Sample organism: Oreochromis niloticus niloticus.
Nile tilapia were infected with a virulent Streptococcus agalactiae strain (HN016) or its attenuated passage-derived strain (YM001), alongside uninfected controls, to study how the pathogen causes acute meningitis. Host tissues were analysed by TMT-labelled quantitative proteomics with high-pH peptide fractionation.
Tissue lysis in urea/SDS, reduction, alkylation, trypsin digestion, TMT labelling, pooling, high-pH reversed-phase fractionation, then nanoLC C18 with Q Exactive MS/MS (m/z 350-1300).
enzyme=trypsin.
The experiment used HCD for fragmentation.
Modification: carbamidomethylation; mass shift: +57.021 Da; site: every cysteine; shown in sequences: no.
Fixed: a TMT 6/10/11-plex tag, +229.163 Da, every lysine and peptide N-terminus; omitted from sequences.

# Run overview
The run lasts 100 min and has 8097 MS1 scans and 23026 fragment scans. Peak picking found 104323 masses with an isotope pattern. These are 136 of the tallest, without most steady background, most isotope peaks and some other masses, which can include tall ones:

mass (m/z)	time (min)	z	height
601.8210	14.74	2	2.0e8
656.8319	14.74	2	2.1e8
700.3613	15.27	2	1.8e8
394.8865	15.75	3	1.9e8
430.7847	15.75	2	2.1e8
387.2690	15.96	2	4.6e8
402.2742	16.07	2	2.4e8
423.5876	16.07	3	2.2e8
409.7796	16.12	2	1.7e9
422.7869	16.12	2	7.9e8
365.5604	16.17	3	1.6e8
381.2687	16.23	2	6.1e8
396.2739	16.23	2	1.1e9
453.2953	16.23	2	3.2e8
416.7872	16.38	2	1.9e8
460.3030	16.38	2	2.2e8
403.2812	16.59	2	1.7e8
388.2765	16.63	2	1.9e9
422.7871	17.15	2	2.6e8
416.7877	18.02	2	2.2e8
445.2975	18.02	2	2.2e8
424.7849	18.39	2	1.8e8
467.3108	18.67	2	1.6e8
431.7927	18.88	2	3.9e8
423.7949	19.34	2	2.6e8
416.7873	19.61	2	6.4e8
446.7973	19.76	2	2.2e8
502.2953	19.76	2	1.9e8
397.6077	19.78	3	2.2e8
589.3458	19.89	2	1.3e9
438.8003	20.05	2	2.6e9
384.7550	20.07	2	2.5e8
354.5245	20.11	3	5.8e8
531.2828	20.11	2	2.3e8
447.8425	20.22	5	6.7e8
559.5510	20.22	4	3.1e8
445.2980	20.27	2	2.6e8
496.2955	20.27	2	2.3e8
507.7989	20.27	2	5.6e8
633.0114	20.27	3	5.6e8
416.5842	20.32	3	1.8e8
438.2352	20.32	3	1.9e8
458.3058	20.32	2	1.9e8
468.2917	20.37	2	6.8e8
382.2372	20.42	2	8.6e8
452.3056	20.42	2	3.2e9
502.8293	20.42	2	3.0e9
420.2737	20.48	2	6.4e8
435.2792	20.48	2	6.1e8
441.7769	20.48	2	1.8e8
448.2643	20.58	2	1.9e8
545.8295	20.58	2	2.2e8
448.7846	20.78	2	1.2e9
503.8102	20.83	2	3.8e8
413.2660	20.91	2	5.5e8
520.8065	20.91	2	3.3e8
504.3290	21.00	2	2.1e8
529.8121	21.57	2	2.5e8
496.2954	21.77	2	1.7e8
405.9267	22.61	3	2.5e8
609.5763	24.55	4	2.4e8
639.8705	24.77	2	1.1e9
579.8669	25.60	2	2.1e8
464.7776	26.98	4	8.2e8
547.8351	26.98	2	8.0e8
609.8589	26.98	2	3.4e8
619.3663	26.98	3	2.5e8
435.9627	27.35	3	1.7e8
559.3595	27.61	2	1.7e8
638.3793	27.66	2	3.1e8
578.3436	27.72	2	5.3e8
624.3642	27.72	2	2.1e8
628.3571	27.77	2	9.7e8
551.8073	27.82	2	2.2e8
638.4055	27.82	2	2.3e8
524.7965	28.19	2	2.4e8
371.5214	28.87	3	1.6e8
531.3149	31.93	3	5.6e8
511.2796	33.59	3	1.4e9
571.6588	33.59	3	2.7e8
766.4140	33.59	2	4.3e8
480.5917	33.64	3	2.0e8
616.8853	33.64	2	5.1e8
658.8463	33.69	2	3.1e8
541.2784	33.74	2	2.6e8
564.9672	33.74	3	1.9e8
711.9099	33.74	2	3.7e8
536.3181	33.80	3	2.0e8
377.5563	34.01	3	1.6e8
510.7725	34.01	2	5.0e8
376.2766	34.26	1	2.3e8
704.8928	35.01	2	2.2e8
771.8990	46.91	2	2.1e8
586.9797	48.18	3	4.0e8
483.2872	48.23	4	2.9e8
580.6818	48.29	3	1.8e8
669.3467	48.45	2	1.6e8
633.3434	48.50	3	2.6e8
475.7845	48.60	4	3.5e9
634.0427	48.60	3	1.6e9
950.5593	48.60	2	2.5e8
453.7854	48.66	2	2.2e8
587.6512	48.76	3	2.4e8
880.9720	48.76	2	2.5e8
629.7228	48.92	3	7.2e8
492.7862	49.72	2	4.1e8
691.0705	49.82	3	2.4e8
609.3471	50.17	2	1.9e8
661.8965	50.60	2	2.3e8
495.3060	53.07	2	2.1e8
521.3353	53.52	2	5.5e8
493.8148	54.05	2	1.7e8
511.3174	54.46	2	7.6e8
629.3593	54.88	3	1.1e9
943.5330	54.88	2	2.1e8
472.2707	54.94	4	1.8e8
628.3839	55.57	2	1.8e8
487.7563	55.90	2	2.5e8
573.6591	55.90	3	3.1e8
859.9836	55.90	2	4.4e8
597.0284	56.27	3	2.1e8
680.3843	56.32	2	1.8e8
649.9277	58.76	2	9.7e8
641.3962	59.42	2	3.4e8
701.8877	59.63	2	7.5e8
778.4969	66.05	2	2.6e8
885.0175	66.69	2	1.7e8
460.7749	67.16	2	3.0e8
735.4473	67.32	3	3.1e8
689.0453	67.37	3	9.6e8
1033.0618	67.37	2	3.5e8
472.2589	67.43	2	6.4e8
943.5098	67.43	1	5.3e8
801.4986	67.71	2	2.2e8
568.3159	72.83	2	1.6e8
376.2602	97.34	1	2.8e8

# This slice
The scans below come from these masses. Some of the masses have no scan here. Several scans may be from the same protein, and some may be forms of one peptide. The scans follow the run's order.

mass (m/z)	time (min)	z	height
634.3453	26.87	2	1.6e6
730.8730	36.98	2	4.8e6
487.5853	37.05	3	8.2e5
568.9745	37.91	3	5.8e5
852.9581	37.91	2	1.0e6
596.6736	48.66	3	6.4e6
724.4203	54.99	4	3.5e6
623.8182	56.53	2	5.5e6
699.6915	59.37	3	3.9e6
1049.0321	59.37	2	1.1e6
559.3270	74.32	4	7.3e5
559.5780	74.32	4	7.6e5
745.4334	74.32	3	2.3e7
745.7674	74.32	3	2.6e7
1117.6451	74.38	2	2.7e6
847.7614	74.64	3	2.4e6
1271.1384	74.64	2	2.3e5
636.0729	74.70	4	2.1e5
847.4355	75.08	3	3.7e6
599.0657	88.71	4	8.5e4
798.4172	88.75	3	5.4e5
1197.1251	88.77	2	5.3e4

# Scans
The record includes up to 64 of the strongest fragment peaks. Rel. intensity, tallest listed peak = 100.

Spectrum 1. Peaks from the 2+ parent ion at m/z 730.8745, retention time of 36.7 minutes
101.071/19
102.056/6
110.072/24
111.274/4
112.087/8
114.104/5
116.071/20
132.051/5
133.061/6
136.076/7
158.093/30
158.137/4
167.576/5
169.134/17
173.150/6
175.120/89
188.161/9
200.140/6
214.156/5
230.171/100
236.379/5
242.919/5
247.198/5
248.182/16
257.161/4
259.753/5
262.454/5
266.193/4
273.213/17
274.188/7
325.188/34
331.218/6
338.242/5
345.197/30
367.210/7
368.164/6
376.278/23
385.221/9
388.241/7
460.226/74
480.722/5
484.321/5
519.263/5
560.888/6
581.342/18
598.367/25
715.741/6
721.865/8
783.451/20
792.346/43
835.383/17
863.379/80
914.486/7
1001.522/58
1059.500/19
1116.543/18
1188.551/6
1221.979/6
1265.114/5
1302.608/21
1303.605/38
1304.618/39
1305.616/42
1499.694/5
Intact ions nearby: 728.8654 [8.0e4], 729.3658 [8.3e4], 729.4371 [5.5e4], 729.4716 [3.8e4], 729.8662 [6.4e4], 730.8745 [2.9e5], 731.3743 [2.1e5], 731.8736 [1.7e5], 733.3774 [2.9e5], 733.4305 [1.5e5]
Identified fragments: y1 +R at 175.120, y2 +V at 274.188, y5 +PVQ at 598.367, y8 +GGA at 783.451, y9 +M at 914.486, y10 +S at 1001.522, y11 +D at 1116.543, b1 +D at 345.197, b2 +D at 460.226, b6 at 792.346, b7 +A at 863.379, b9 +PV at 1059.500, y1-NH3 at 158.093, y2-NH3 at 257.161, y3-NH3 at 385.221, y5-NH3 at 581.342, a3 at 519.263, a7 at 835.383, p-H2O^2 at 721.865, int(PVQ) at 325.188, Imm-Q at 101.071, Imm-R-NH3 at 112.087, intact tag at 230.171
Putative peptide: DDSMGGAPVQVR
Assignment confidence: almost certain

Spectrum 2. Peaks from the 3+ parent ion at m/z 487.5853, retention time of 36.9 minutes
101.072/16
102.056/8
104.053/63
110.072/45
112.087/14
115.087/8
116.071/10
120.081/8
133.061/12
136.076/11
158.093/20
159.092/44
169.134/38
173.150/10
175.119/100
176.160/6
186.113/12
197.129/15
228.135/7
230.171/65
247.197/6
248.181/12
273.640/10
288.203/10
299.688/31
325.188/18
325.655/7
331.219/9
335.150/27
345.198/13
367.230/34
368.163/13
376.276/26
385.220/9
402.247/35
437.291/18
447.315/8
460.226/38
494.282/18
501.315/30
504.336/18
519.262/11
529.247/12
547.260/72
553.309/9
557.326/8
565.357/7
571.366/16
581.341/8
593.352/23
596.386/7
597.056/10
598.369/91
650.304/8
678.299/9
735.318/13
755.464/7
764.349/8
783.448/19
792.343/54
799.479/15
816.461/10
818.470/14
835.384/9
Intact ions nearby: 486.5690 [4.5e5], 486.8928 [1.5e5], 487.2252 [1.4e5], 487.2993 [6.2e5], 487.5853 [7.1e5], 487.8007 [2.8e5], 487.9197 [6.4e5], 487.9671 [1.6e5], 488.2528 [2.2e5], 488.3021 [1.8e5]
Same neutral mass as scan 1, in a different charge state and at about the same time. Shared peaks include scan 1's b1, b2, b6, y1, y5 and y8.
Identified fragments: y1 +R at 175.119, y3 +QV at 402.247, y4 +V at 501.315, y5 +P at 598.369, y5^2 at 299.688, y8 +GGA at 783.448, b1 +D at 345.198, b2 +D at 460.226, b3 +S at 547.260, b4 +M at 678.299, b5 +G at 735.318, b6 +G at 792.343, y1-NH3 at 158.093, y3-NH3 at 385.220, y5-NH3 at 581.341, b3-H2O at 529.247, a3 at 519.262, a4 at 650.304, a6 at 764.349, int(PV-CO) at 169.134, int(PV) at 197.129, int(VQ) at 228.135, int(PVQ) at 325.188, Imm-Q at 101.072, Imm-M at 104.053, Imm-R-NH3 at 112.087, intact tag at 230.171
Putative peptide: DDSMGGAPVQVR
Assignment confidence: almost certain

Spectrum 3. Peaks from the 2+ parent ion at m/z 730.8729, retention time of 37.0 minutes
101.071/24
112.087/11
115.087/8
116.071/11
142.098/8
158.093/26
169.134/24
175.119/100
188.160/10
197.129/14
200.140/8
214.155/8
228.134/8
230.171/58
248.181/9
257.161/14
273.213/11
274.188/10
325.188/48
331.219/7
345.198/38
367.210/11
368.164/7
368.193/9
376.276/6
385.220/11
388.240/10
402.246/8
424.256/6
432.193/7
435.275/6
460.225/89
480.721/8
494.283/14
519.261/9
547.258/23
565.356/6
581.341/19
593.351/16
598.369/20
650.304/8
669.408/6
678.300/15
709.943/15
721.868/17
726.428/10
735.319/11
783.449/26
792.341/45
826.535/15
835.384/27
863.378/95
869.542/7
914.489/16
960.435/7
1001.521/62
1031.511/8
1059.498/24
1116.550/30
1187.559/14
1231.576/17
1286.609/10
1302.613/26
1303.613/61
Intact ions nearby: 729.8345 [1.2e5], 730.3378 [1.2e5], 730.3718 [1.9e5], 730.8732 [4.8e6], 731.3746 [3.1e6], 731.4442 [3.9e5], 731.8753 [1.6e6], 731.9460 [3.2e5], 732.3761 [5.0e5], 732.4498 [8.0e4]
Same neutral mass as scan 2, at another charge and at about the same time. The peaks in common include scan 2's b3, b4, b5, b6, y1, y3, y5 and y8.
Identified fragments: y1 +R at 175.119, y2 +V at 274.188, y3 +Q at 402.246, y5 +PV at 598.369, y6 +A at 669.408, y7 +G at 726.428, y8 +G at 783.449, y9 +M at 914.489, y10 +S at 1001.521, y11 +D at 1116.550, b1 +D at 345.198, b2 +D at 460.225, b3 +S at 547.258, b4 +M at 678.300, b5 +G at 735.319, b6 +G at 792.341, b7 +A at 863.378, b8 +P at 960.435, b9 +V at 1059.498, b10 +Q at 1187.559, y1-NH3 at 158.093, y2-NH3 at 257.161, y3-NH3 at 385.220, y5-NH3 at 581.341, a3 at 519.261, a4 at 650.304, a7 at 835.384, a9 at 1031.511, p-H2O^2 at 721.868, int(PV-CO) at 169.134, int(PV) at 197.129, int(VQ-CO) at 200.140, int(VQ) at 228.134, int(PVQ) at 325.188, int(PVQV) at 424.256, Imm-Q at 101.071, Imm-R-NH3 at 112.087, intact tag at 230.171
Putative peptide: DDSMGGAPVQVR
Assignment confidence: almost certain

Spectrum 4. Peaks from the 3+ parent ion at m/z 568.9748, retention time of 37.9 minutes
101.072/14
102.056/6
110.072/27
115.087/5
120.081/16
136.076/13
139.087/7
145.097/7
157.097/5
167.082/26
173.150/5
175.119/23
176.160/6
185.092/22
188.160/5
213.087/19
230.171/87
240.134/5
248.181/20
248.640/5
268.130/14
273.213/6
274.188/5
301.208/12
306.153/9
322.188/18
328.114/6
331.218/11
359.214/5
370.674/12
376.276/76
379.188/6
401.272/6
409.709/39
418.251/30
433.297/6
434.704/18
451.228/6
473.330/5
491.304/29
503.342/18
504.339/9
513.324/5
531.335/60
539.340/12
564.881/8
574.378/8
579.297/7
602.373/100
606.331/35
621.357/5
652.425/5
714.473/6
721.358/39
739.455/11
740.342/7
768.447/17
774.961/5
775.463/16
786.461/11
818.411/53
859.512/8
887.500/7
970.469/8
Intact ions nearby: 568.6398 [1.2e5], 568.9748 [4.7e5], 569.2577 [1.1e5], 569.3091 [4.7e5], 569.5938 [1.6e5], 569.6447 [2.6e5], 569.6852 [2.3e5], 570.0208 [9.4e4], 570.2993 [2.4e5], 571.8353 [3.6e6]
Identified fragments: y1 +K at 376.276, y2 +D at 491.304, y3 +D at 606.331, y4 +D at 721.358, y5 +P at 818.411, y5^2 at 409.709, b1 +T at 331.218, b2 +S at 418.251, b3 +I at 531.335, b4 +A at 602.373, b6 +PS at 786.461, b7 +T at 887.500, y6-H2O^2 at 451.228, b3-H2O at 513.324, b6-H2O at 768.447, a3 at 503.342, a4 at 574.378, a7 at 859.512, int(PS-CO) at 157.097, int(PS-H2O) at 167.082, int(PS) at 185.092, int(PD) at 213.087, int(PDD) at 328.114, intact tag at 230.171
Putative peptide: TSIAPSTPDDDK
Assignment confidence: almost certain

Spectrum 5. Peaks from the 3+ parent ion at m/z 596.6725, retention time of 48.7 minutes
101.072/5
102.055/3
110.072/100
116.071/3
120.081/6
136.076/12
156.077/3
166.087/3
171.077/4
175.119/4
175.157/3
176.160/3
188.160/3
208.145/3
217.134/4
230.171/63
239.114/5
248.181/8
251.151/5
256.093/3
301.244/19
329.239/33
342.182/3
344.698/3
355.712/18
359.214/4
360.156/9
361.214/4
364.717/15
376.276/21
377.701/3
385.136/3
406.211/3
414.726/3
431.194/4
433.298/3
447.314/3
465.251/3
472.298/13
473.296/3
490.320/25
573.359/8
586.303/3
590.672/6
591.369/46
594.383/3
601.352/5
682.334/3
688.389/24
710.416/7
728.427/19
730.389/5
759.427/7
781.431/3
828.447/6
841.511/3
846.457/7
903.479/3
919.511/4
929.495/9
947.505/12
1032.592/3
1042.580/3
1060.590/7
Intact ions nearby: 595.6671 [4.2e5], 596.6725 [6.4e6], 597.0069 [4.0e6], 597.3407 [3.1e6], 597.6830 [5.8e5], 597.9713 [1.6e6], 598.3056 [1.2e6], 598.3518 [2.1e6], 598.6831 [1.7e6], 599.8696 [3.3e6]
Identified fragments: y1 +K at 376.276, y2 +N at 490.320, y3 +T at 591.369, y4 +H at 728.427, y4^2 at 364.717, y5 +L at 841.511, y11^2 at 730.389, b1 +V at 329.239, b3 +PF at 573.359, b4 +D at 688.389, b5 +A at 759.427, b6 +S at 846.457, b7 +T at 947.505, b8 +L at 1060.590, y2-NH3 at 473.296, y4-H2O at 710.416, y4-H2O^2 at 355.712, b6-H2O at 828.447, b7-H2O at 929.495, b8-H2O at 1042.580, a1 at 301.244, a7 at 919.511, a8 at 1032.592, p-H2O^3 at 590.672, int(HT) at 239.114, int(LH) at 251.151, int(PFD) at 360.156, int(PFDA) at 431.194, Imm-H at 110.072, Imm-F at 120.081, intact tag at 230.171
Putative peptide: VPFDASTLHTNK
Assignment confidence: almost certain

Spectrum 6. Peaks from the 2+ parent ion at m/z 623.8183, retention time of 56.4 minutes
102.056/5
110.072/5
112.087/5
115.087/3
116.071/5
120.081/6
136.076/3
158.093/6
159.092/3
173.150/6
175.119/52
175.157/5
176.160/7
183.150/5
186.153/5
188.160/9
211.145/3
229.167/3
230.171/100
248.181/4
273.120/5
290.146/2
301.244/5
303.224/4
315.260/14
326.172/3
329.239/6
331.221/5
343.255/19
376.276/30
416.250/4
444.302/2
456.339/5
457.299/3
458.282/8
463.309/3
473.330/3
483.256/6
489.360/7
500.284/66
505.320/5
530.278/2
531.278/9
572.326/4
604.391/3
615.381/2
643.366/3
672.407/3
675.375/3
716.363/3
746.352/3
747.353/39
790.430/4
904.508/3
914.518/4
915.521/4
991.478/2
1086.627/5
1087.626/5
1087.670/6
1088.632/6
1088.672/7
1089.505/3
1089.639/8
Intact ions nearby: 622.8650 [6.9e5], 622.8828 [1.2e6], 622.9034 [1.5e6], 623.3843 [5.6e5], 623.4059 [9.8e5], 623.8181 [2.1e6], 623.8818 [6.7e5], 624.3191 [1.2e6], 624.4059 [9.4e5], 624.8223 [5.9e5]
Identified fragments: y1 +R at 175.119, y2 +D at 290.146, y4 +PL at 500.284, y6 +TD at 716.363, b1 +W at 416.250, b2 +D at 531.278, b4 +TD at 747.353, y1-NH3 at 158.093, y2-NH3 at 273.120, y4-NH3 at 483.256, int(DPL) at 326.172, Imm-R-NH3 at 112.087, Imm-W at 159.092, intact tag at 230.171
Putative peptide: WDTDPLDR
Assignment confidence: highly likely

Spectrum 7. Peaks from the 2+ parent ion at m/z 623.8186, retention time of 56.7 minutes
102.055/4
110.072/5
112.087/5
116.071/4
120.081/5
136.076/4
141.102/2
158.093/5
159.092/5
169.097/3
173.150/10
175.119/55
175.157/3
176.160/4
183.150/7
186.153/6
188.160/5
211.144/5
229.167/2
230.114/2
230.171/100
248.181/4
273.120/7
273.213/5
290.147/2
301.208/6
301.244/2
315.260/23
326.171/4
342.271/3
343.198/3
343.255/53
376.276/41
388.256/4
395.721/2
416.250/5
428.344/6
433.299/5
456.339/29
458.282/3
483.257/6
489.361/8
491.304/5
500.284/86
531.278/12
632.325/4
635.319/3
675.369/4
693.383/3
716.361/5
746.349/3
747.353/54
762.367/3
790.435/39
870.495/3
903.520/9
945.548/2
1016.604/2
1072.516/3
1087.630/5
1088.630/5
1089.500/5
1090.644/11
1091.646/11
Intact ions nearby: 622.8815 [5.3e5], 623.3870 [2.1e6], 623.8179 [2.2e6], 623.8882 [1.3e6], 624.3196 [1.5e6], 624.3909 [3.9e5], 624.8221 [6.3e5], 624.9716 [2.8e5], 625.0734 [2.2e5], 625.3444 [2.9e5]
Same precursor as scan 6 and at about the same time. Shared peaks include that scan's b1, b2, b4, y1, y2, y4 and y6.
Identified fragments: y1 +R at 175.119, y2 +D at 290.147, y4 +PL at 500.284, y6 +TD at 716.361, b1 +W at 416.250, b2 +D at 531.278, b3 +T at 632.325, b4 +D at 747.353, b7 +PLD at 1072.516, y1-NH3 at 158.093, y2-NH3 at 273.120, y4-NH3 at 483.257, a1 at 388.256, int(DPL) at 326.171, Imm-R-NH3 at 112.087, Imm-W at 159.092, intact tag at 230.171
Putative peptide: WDTDPLDR
Assignment confidence: almost certain

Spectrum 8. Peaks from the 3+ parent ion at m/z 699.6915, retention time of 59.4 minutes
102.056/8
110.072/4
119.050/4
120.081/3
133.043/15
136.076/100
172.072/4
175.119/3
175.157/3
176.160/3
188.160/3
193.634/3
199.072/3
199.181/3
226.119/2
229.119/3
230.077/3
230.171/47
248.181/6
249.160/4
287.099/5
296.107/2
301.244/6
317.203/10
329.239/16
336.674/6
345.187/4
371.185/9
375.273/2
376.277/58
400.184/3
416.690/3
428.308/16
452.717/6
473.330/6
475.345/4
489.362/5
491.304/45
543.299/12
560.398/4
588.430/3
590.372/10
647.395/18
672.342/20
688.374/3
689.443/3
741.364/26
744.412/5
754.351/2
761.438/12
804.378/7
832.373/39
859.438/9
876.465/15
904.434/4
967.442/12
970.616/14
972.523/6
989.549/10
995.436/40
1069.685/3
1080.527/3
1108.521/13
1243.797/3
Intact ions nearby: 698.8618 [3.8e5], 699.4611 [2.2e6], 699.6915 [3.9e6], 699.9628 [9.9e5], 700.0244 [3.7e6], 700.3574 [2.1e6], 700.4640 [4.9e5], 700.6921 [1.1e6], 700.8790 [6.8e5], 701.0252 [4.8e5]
Identified fragments: y1 +K at 376.277, y2 +D at 491.304, y3 +V at 590.372, y4 +G at 647.395, y5 +N at 761.438, y6 +D at 876.465, y7 +L at 989.549, b1 +S at 317.203, b3 +PE at 543.299, b4 +E at 672.342, b5 +C at 832.373, b6 +Y at 995.436, b7 +I at 1108.521, y5-NH3 at 744.412, y6-NH3 at 859.438, y7-NH3 at 972.523, a5 at 804.378, a6 at 967.442, a7 at 1080.527, int(NG) at 172.072, int(LD) at 229.119, int(DN) at 230.077, int(DNG) at 287.099, int(LDNG) at 400.184, Imm-E at 102.056, Imm-C(cam) at 133.043, Imm-Y at 136.076, intact tag at 230.171
Putative peptide: SPEECYILDNGVDK
Assignment confidence: almost certain

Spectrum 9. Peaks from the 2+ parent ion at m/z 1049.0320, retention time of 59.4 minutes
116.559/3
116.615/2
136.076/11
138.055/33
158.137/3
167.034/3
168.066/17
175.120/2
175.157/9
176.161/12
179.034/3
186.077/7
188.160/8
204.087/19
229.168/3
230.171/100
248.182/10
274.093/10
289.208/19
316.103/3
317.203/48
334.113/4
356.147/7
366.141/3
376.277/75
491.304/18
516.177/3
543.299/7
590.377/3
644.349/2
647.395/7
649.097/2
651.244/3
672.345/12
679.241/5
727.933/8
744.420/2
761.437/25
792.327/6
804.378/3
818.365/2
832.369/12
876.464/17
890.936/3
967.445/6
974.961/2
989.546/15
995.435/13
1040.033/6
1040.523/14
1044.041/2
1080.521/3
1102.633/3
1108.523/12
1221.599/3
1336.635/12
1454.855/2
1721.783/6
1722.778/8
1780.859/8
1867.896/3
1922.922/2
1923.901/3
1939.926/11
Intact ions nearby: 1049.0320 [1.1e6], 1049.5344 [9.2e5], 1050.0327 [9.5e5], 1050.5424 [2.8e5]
Same neutral mass as scan 8, at another charge and at about the same time. Shared peaks include scan 8's b7, y1, y2, y3, y4, y5, y6 and y7.
Identified fragments: y1 +K at 376.277, y2 +D at 491.304, y3 +V at 590.377, y4 +G at 647.395, y5 +N at 761.437, y6 +D at 876.464, y7 +L at 989.546, y8 +I at 1102.633, y13 at 1780.859, y13^2 at 890.936, b1 +S at 317.203, b3 +PE at 543.299, b4 +E at 672.345, b5 +C at 832.369, b6 +Y at 995.435, b7 +I at 1108.523, b8 +L at 1221.599, b9 +D at 1336.635, b13 at 1721.783, a1 at 289.208, a4 at 644.349, a5 at 804.378, a6 at 967.445, a7 at 1080.521, p-H2O^2 at 1040.033, p-NH3^2 at 1040.523, int(PEE) at 356.147, int(PEEC) at 516.177, int(PEECY) at 679.241, int(PEECYI) at 792.327, Imm-Y at 136.076, intact tag at 230.171, b13 M+1 at 1722.778
Putative peptide: SPEECYILDNGVDK
Assignment confidence: almost certain

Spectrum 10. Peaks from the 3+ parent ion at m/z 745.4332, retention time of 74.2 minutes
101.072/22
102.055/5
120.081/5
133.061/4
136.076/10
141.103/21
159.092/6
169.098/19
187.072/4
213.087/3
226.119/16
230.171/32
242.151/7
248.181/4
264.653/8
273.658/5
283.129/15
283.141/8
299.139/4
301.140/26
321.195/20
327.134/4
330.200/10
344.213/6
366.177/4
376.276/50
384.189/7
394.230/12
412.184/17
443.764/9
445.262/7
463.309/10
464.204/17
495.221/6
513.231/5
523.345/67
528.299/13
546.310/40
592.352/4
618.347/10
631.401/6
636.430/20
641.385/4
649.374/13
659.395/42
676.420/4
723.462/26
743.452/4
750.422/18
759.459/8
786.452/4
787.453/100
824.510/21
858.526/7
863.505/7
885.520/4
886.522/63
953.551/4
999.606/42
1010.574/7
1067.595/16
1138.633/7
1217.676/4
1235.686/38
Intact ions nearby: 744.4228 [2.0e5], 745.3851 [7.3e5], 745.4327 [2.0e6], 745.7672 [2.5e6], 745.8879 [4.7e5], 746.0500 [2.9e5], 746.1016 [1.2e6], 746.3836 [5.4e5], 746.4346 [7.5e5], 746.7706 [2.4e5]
Identified fragments: y1 +K at 376.276, y2 +F at 523.345, y3 +L at 636.430, y4 +S at 723.462, y5 +T at 824.510, y6 +E at 953.551, y7 +G at 1010.574, y8 +G at 1067.595, y9 +A at 1138.633, y10 +P at 1235.686, y10^2 at 618.347, b1 +N at 344.213, b2 +T at 445.262, b3 +T at 546.310, b4 +I at 659.395, b5 +Q at 787.453, b6 +V at 886.522, b7 +L at 999.606, y10-H2O at 1217.676, b3-H2O at 528.299, b4-H2O at 641.385, a4 at 631.401, a5 at 759.459, a6 at 858.526, int(PA-CO) at 141.103, int(PA) at 169.098, int(GE) at 187.072, int(PAG) at 226.119, int(IQ) at 242.151, int(PAGG) at 283.141, int(PAGGE) at 412.184, int(PAGGET) at 513.231, Imm-Q at 101.072, Imm-E at 102.055, Imm-F at 120.081, intact tag at 230.171
Putative peptide: NTTIQVLPAGGETSLFK
Assignment confidence: almost certain

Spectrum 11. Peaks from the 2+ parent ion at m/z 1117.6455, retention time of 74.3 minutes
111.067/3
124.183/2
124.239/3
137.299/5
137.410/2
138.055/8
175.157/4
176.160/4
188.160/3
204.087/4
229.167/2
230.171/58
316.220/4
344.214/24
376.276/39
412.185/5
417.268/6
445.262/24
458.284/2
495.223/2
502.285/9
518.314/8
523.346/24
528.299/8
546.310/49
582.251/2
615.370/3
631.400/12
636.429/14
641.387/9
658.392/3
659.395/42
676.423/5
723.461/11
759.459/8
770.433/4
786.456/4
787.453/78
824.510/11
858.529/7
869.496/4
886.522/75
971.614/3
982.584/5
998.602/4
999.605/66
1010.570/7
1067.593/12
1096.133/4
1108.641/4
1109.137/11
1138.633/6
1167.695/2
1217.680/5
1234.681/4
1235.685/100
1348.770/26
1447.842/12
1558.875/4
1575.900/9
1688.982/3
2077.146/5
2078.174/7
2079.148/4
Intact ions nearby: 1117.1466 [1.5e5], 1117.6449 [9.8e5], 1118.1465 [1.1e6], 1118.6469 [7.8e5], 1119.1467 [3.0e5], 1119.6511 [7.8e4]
The same neutral mass as scan 10, at another charge and at about the same time. The peaks in common include that scan's y2, y3, y4, y5, y7, y8, y9 and y10.
Identified fragments: y1 +K at 376.276, y2 +F at 523.346, y3 +L at 636.429, y4 +S at 723.461, y5 +T at 824.510, y7 +GE at 1010.570, y8 +G at 1067.593, y9 +A at 1138.633, y10 +P at 1235.685, y11 +L at 1348.770, y12 +V at 1447.842, y13 +Q at 1575.900, y14 +I at 1688.982, b1 +N at 344.214, b2 +T at 445.262, b3 +T at 546.310, b4 +I at 659.395, b5 +Q at 787.453, b6 +V at 886.522, b7 +L at 999.605, b9 +PA at 1167.695, y10-H2O at 1217.680, y13-NH3 at 1558.875, b3-H2O at 528.299, b4-H2O at 641.387, b5-NH3 at 770.433, b6-NH3 at 869.496, b7-NH3 at 982.584, a1 at 316.220, a2 at 417.268, a3 at 518.314, a4 at 631.400, a5 at 759.459, a6 at 858.529, a7 at 971.614, p-H2O^2 at 1108.641, p-NH3^2 at 1109.137, int(PAGGE) at 412.185, intact tag at 230.171
Putative peptide: NTTIQVLPAGGETSLFK
Assignment confidence: almost certain

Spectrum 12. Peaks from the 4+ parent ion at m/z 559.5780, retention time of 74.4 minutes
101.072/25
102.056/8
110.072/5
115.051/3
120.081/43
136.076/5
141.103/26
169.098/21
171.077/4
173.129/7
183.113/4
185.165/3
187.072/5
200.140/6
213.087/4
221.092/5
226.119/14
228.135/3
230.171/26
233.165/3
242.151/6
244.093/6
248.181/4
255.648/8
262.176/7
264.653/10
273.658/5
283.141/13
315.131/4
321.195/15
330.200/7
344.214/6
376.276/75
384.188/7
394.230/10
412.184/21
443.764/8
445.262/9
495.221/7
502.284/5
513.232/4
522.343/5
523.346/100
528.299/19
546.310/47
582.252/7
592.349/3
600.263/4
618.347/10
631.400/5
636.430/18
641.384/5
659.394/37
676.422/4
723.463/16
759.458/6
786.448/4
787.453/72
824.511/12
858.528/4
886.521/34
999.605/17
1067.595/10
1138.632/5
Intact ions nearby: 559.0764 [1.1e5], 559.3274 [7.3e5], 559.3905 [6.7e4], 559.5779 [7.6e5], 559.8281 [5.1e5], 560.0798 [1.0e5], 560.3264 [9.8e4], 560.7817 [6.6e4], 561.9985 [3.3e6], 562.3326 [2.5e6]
Identified fragments: y1 +K at 376.276, y2 +F at 523.346, y2^2 at 262.176, y3 +L at 636.430, y4 +S at 723.463, y5 +T at 824.511, y8 +GGE at 1067.595, y9 +A at 1138.632, y10^2 +P at 618.347, b1 +N at 344.214, b2 +T at 445.262, b3 +T at 546.310, b4 +I at 659.394, b5 +Q at 787.453, b6 +V at 886.521, b7 +L at 999.605, b3-H2O at 528.299, b4-H2O at 641.384, a4 at 631.400, a5 at 759.458, a6 at 858.528, int(GG) at 115.051, int(PA-CO) at 141.103, int(PA) at 169.098, int(GE) at 187.072, int(QV-CO) at 200.140, int(PAG) at 226.119, int(QV) at 228.135, int(IQ) at 242.151, int(GGE) at 244.093, int(PAGG) at 283.141, int(AGGE) at 315.131, int(PAGGE) at 412.184, int(PAGGET) at 513.232, Imm-Q at 101.072, Imm-E at 102.056, Imm-F at 120.081, intact tag at 230.171
Putative peptide: NTTIQVLPAGGETSLFK isolated at M+1
Assignment confidence: almost certain

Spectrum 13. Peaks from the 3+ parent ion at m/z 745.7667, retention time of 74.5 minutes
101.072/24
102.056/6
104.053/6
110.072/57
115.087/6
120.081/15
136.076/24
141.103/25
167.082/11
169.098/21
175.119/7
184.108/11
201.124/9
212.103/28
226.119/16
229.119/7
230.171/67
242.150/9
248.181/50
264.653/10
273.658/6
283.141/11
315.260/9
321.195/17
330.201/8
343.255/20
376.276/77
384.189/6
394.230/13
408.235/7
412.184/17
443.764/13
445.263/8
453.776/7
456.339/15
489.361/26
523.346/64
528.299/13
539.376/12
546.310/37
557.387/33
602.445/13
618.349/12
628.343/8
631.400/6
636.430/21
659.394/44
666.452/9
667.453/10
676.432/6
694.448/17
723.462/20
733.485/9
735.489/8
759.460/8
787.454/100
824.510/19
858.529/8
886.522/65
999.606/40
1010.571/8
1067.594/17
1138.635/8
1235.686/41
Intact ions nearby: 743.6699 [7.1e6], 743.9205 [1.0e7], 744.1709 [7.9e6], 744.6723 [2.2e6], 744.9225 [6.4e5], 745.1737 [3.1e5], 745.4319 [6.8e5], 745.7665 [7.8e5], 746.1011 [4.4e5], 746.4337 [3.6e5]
Identified fragments: y1 +K at 376.276, y2 +F at 523.346, y3 +L at 636.430, y4 +S at 723.462, y5 +T at 824.510, y7 +GE at 1010.571, y8 +G at 1067.594, y9 +A at 1138.635, y10 +P at 1235.686, y10^2 at 618.349, b2 +NT at 445.263, b3 +T at 546.310, b4 +I at 659.394, b5 +Q at 787.454, b6 +V at 886.522, b7 +L at 999.606, b3-H2O at 528.299, a4 at 631.400, a5 at 759.460, a6 at 858.529, int(PA-CO) at 141.103, int(PA) at 169.098, int(SL) at 201.124, int(PAG) at 226.119, int(IQ) at 242.150, int(PAGG) at 283.141, int(PAGGE) at 412.184, Imm-Q at 101.072, Imm-E at 102.056, Imm-F at 120.081, intact tag at 230.171
Putative peptide: NTTIQVLPAGGETSLFK isolated at M+1
Assignment confidence: almost certain

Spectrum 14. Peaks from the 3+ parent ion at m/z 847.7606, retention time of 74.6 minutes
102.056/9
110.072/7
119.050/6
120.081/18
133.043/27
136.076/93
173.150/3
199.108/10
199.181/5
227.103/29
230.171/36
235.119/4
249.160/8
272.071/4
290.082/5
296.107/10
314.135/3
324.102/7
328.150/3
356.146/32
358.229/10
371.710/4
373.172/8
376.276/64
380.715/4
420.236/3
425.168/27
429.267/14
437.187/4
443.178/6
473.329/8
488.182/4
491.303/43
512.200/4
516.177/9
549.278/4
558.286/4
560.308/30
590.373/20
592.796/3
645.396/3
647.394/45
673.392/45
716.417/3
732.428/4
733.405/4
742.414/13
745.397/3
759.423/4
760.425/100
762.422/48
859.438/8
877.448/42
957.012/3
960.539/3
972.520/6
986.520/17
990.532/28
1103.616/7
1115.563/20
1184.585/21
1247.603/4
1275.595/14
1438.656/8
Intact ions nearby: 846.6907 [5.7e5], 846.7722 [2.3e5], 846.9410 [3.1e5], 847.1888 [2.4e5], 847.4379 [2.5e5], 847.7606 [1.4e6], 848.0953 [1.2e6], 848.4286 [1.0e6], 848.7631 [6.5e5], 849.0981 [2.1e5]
Compared with scan 8, the neutral mass is about 444.21 Da heavier. Shared peaks include scan 8's y1, y2, y3 and y4.
Identified fragments: y1 +K at 376.276, y2 +D at 491.303, y3 +V at 590.373, y4 +G at 647.394, y5 +N(+0.98) at 762.422, y6 +D at 877.448, y7 +L at 990.532, y8 +I at 1103.616, b1 +Q at 358.229, b2 +A at 429.267, b3 +M at 560.308, b4 +L at 673.392, b5 +S at 760.425, b7 +PE at 986.520, b8 +E at 1115.563, b9 +C at 1275.595, b10 +Y at 1438.656, y5-NH3 at 745.397, y6-H2O at 859.438, y7-H2O at 972.520, b5-H2O at 742.414, a4 at 645.396, a5 at 732.428, a9 at 1247.603, int(PE-CO) at 199.108, int(PE) at 227.103, int(EC-H2O) at 272.071, int(EC) at 290.082, int(CY-CO) at 296.107, int(SPE) at 314.135, int(CY) at 324.102, int(PEE) at 356.146, int(CYI) at 437.187, int(SPEE) at 443.178, int(PEEC) at 516.177, Imm-E at 102.056, Imm-C(cam) at 133.043, Imm-Y at 136.076, intact tag at 230.171
Putative peptide: QAMLSPEECYILDN(+0.98)GVDK
Assignment confidence: almost certain

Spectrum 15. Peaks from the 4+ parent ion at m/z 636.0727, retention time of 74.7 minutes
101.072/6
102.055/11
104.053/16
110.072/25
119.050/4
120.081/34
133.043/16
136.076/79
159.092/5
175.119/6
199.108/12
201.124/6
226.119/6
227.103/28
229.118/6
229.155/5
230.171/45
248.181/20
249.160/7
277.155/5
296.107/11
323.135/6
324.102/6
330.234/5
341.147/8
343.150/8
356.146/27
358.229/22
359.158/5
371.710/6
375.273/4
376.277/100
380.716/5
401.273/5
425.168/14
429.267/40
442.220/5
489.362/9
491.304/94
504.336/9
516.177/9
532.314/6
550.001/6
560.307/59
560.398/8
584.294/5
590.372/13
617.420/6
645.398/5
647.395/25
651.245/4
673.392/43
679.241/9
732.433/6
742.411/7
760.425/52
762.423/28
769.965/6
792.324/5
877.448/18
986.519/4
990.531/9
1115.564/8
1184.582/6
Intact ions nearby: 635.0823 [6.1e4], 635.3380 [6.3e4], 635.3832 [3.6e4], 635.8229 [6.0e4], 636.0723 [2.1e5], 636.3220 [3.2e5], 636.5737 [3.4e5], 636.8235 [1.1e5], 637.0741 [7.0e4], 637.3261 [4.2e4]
The same neutral mass as scan 14, in a different charge state and at about the same time. Recurring here: scan 14's b8, y1, y2, y3, y4, y5, y6 and y7.
Identified fragments: y1 +K at 376.277, y2 +D at 491.304, y3 +V at 590.372, y4 +G at 647.395, y5 +N(+0.98) at 762.423, y6 +D at 877.448, y7 +L at 990.531, b1 +Q at 358.229, b2 +A at 429.267, b3 +M at 560.307, b4 +L at 673.392, b5 +S at 760.425, b7 +PE at 986.519, b8 +E at 1115.564, b5-H2O at 742.411, a1 at 330.234, a2 at 401.273, a3 at 532.314, a4 at 645.398, a5 at 732.433, int(PE-CO) at 199.108, int(LS) at 201.124, int(PE) at 227.103, int(LD) at 229.118, int(YI-CO) at 249.160, int(YI) at 277.155, int(CY-CO) at 296.107, int(CY) at 324.102, int(PEE) at 356.146, int(PEEC) at 516.177, int(PEECY) at 679.241, int(PEECYI) at 792.324, Imm-Q at 101.072, Imm-E at 102.055, Imm-M at 104.053, Imm-C(cam) at 133.043, Imm-Y at 136.076, intact tag at 230.171
Putative peptide: QAMLSPEECYILDN(+0.98)GVDK
Assignment confidence: almost certain

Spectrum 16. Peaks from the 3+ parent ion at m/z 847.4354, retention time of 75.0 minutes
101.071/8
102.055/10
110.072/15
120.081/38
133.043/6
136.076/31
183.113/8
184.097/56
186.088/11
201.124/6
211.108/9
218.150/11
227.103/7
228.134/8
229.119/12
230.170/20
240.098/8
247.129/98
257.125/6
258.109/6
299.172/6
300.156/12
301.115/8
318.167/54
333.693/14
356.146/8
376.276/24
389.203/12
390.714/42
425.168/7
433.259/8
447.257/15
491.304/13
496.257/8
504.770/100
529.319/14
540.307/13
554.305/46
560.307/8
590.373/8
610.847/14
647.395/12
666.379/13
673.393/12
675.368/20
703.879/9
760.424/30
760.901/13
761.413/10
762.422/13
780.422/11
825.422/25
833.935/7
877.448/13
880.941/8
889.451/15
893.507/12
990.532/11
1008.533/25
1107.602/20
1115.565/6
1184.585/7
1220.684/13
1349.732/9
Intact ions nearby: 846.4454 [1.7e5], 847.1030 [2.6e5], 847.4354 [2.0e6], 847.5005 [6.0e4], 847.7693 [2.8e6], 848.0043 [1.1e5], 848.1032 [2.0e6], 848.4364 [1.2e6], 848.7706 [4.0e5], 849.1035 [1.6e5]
Relative to scan 14, the neutral mass is about 0.98 Da lighter. Shared peaks include scan 14's b3, b4, b5, b8, y1, y2, y3 and y4.
Identified fragments: y1 +K at 376.276, y2 +D at 491.304, y3 +V at 590.373, y4 +G at 647.395, b3 +QAM at 560.307, b4 +L at 673.393, b5 +S at 760.424, b8 +PEE at 1115.565, Imm-Q at 101.071, Imm-E at 102.055, Imm-C(cam) at 133.043, Imm-Y at 136.076, intact tag at 230.170
Putative peptide: QAMLSPEECYILDNGVDK
Assignment confidence: highly likely

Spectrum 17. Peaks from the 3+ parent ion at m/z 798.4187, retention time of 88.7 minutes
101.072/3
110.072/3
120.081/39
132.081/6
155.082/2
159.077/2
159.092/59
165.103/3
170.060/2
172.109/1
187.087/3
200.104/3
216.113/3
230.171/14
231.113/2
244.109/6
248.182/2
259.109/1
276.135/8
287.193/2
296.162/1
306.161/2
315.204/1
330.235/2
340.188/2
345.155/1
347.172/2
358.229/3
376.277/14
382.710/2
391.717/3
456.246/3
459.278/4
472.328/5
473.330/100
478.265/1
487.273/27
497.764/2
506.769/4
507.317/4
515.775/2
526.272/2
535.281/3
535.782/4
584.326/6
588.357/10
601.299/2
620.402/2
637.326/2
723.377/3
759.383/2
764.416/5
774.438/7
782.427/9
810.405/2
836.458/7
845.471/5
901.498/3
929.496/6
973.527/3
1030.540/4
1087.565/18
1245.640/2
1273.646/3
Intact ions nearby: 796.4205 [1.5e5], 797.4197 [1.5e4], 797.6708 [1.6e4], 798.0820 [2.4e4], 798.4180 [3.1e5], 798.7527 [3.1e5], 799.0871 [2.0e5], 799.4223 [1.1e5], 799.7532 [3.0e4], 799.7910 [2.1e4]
Identified fragments: y1 +K at 376.277, y2 +P at 473.330, y3 +D at 588.357, y4 +W at 774.438, y5 +A at 845.471, y6 +Q at 973.527, b1 +G at 287.193, b2 +A at 358.229, b3 +E at 487.273, b4 +P at 584.326, b6 +PT at 782.427, b7 +F at 929.496, b8 +T at 1030.540, b9 +G at 1087.565, b10 +W at 1273.646, y6-H2O^2 at 478.265, b6-H2O at 764.416, a2 at 330.235, a3 at 459.278, a7 at 901.498, int(TG) at 159.077, int(QA-CO) at 172.109, int(QA) at 200.104, int(GW-CO) at 216.113, int(GW) at 244.109, int(FQ) at 276.135, int(PPT) at 296.162, int(TGW) at 345.155, int(FQA) at 347.172, int(PPTFTG) at 601.299, Imm-Q at 101.072, Imm-F at 120.081, Imm-W at 159.092, intact tag at 230.171
Putative peptide: GAEPPTFTGWFQAWDPK
Assignment confidence: almost certain

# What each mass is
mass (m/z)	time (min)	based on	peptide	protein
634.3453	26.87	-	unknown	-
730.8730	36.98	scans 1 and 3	DDSMGGAPVQVR	scinlb
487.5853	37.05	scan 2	DDSMGGAPVQVR	scinlb
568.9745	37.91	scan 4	TSIAPSTPDDDK	scinlb
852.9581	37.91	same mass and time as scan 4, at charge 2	TSIAPSTPDDDK	scinlb
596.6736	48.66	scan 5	VPFDASTLHTNK	scinlb
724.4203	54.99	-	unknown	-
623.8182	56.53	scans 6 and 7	WDTDPLDR	scinlb
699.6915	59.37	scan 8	SPEECYILDNGVDK	scinlb
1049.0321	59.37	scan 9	SPEECYILDNGVDK	scinlb
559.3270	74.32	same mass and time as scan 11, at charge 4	NTTIQVLPAGGETSLFK	scinlb
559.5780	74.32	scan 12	NTTIQVLPAGGETSLFK isolated at M+1	scinlb
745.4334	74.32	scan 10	NTTIQVLPAGGETSLFK	scinlb
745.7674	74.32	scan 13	NTTIQVLPAGGETSLFK isolated at M+1	scinlb
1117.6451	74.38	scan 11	NTTIQVLPAGGETSLFK	scinlb
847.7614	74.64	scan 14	QAMLSPEECYILDN(+0.98)GVDK	scinlb
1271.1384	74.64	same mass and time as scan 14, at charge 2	QAMLSPEECYILDN(+0.98)GVDK	scinlb
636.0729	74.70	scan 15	QAMLSPEECYILDN(+0.98)GVDK	scinlb
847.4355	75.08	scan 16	QAMLSPEECYILDNGVDK	scinlb
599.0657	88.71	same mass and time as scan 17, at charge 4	GAEPPTFTGWFQAWDPK	scinlb
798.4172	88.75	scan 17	GAEPPTFTGWFQAWDPK	scinlb
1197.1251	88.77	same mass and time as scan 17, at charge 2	GAEPPTFTGWFQAWDPK	scinlb

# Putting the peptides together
- Scans 1, 2, 3, 4, 5, 6, 7, 8, 9, 10, 11, 12, 13, 14, 15, 16 and 17: 8 peptides of Macrophage-capping protein (scinlb, I3JWM4). These scans cover residues 244-255, 289-306, 340-356, 386-397, 480-491, 712-728 and 730-737 of its 742 residues.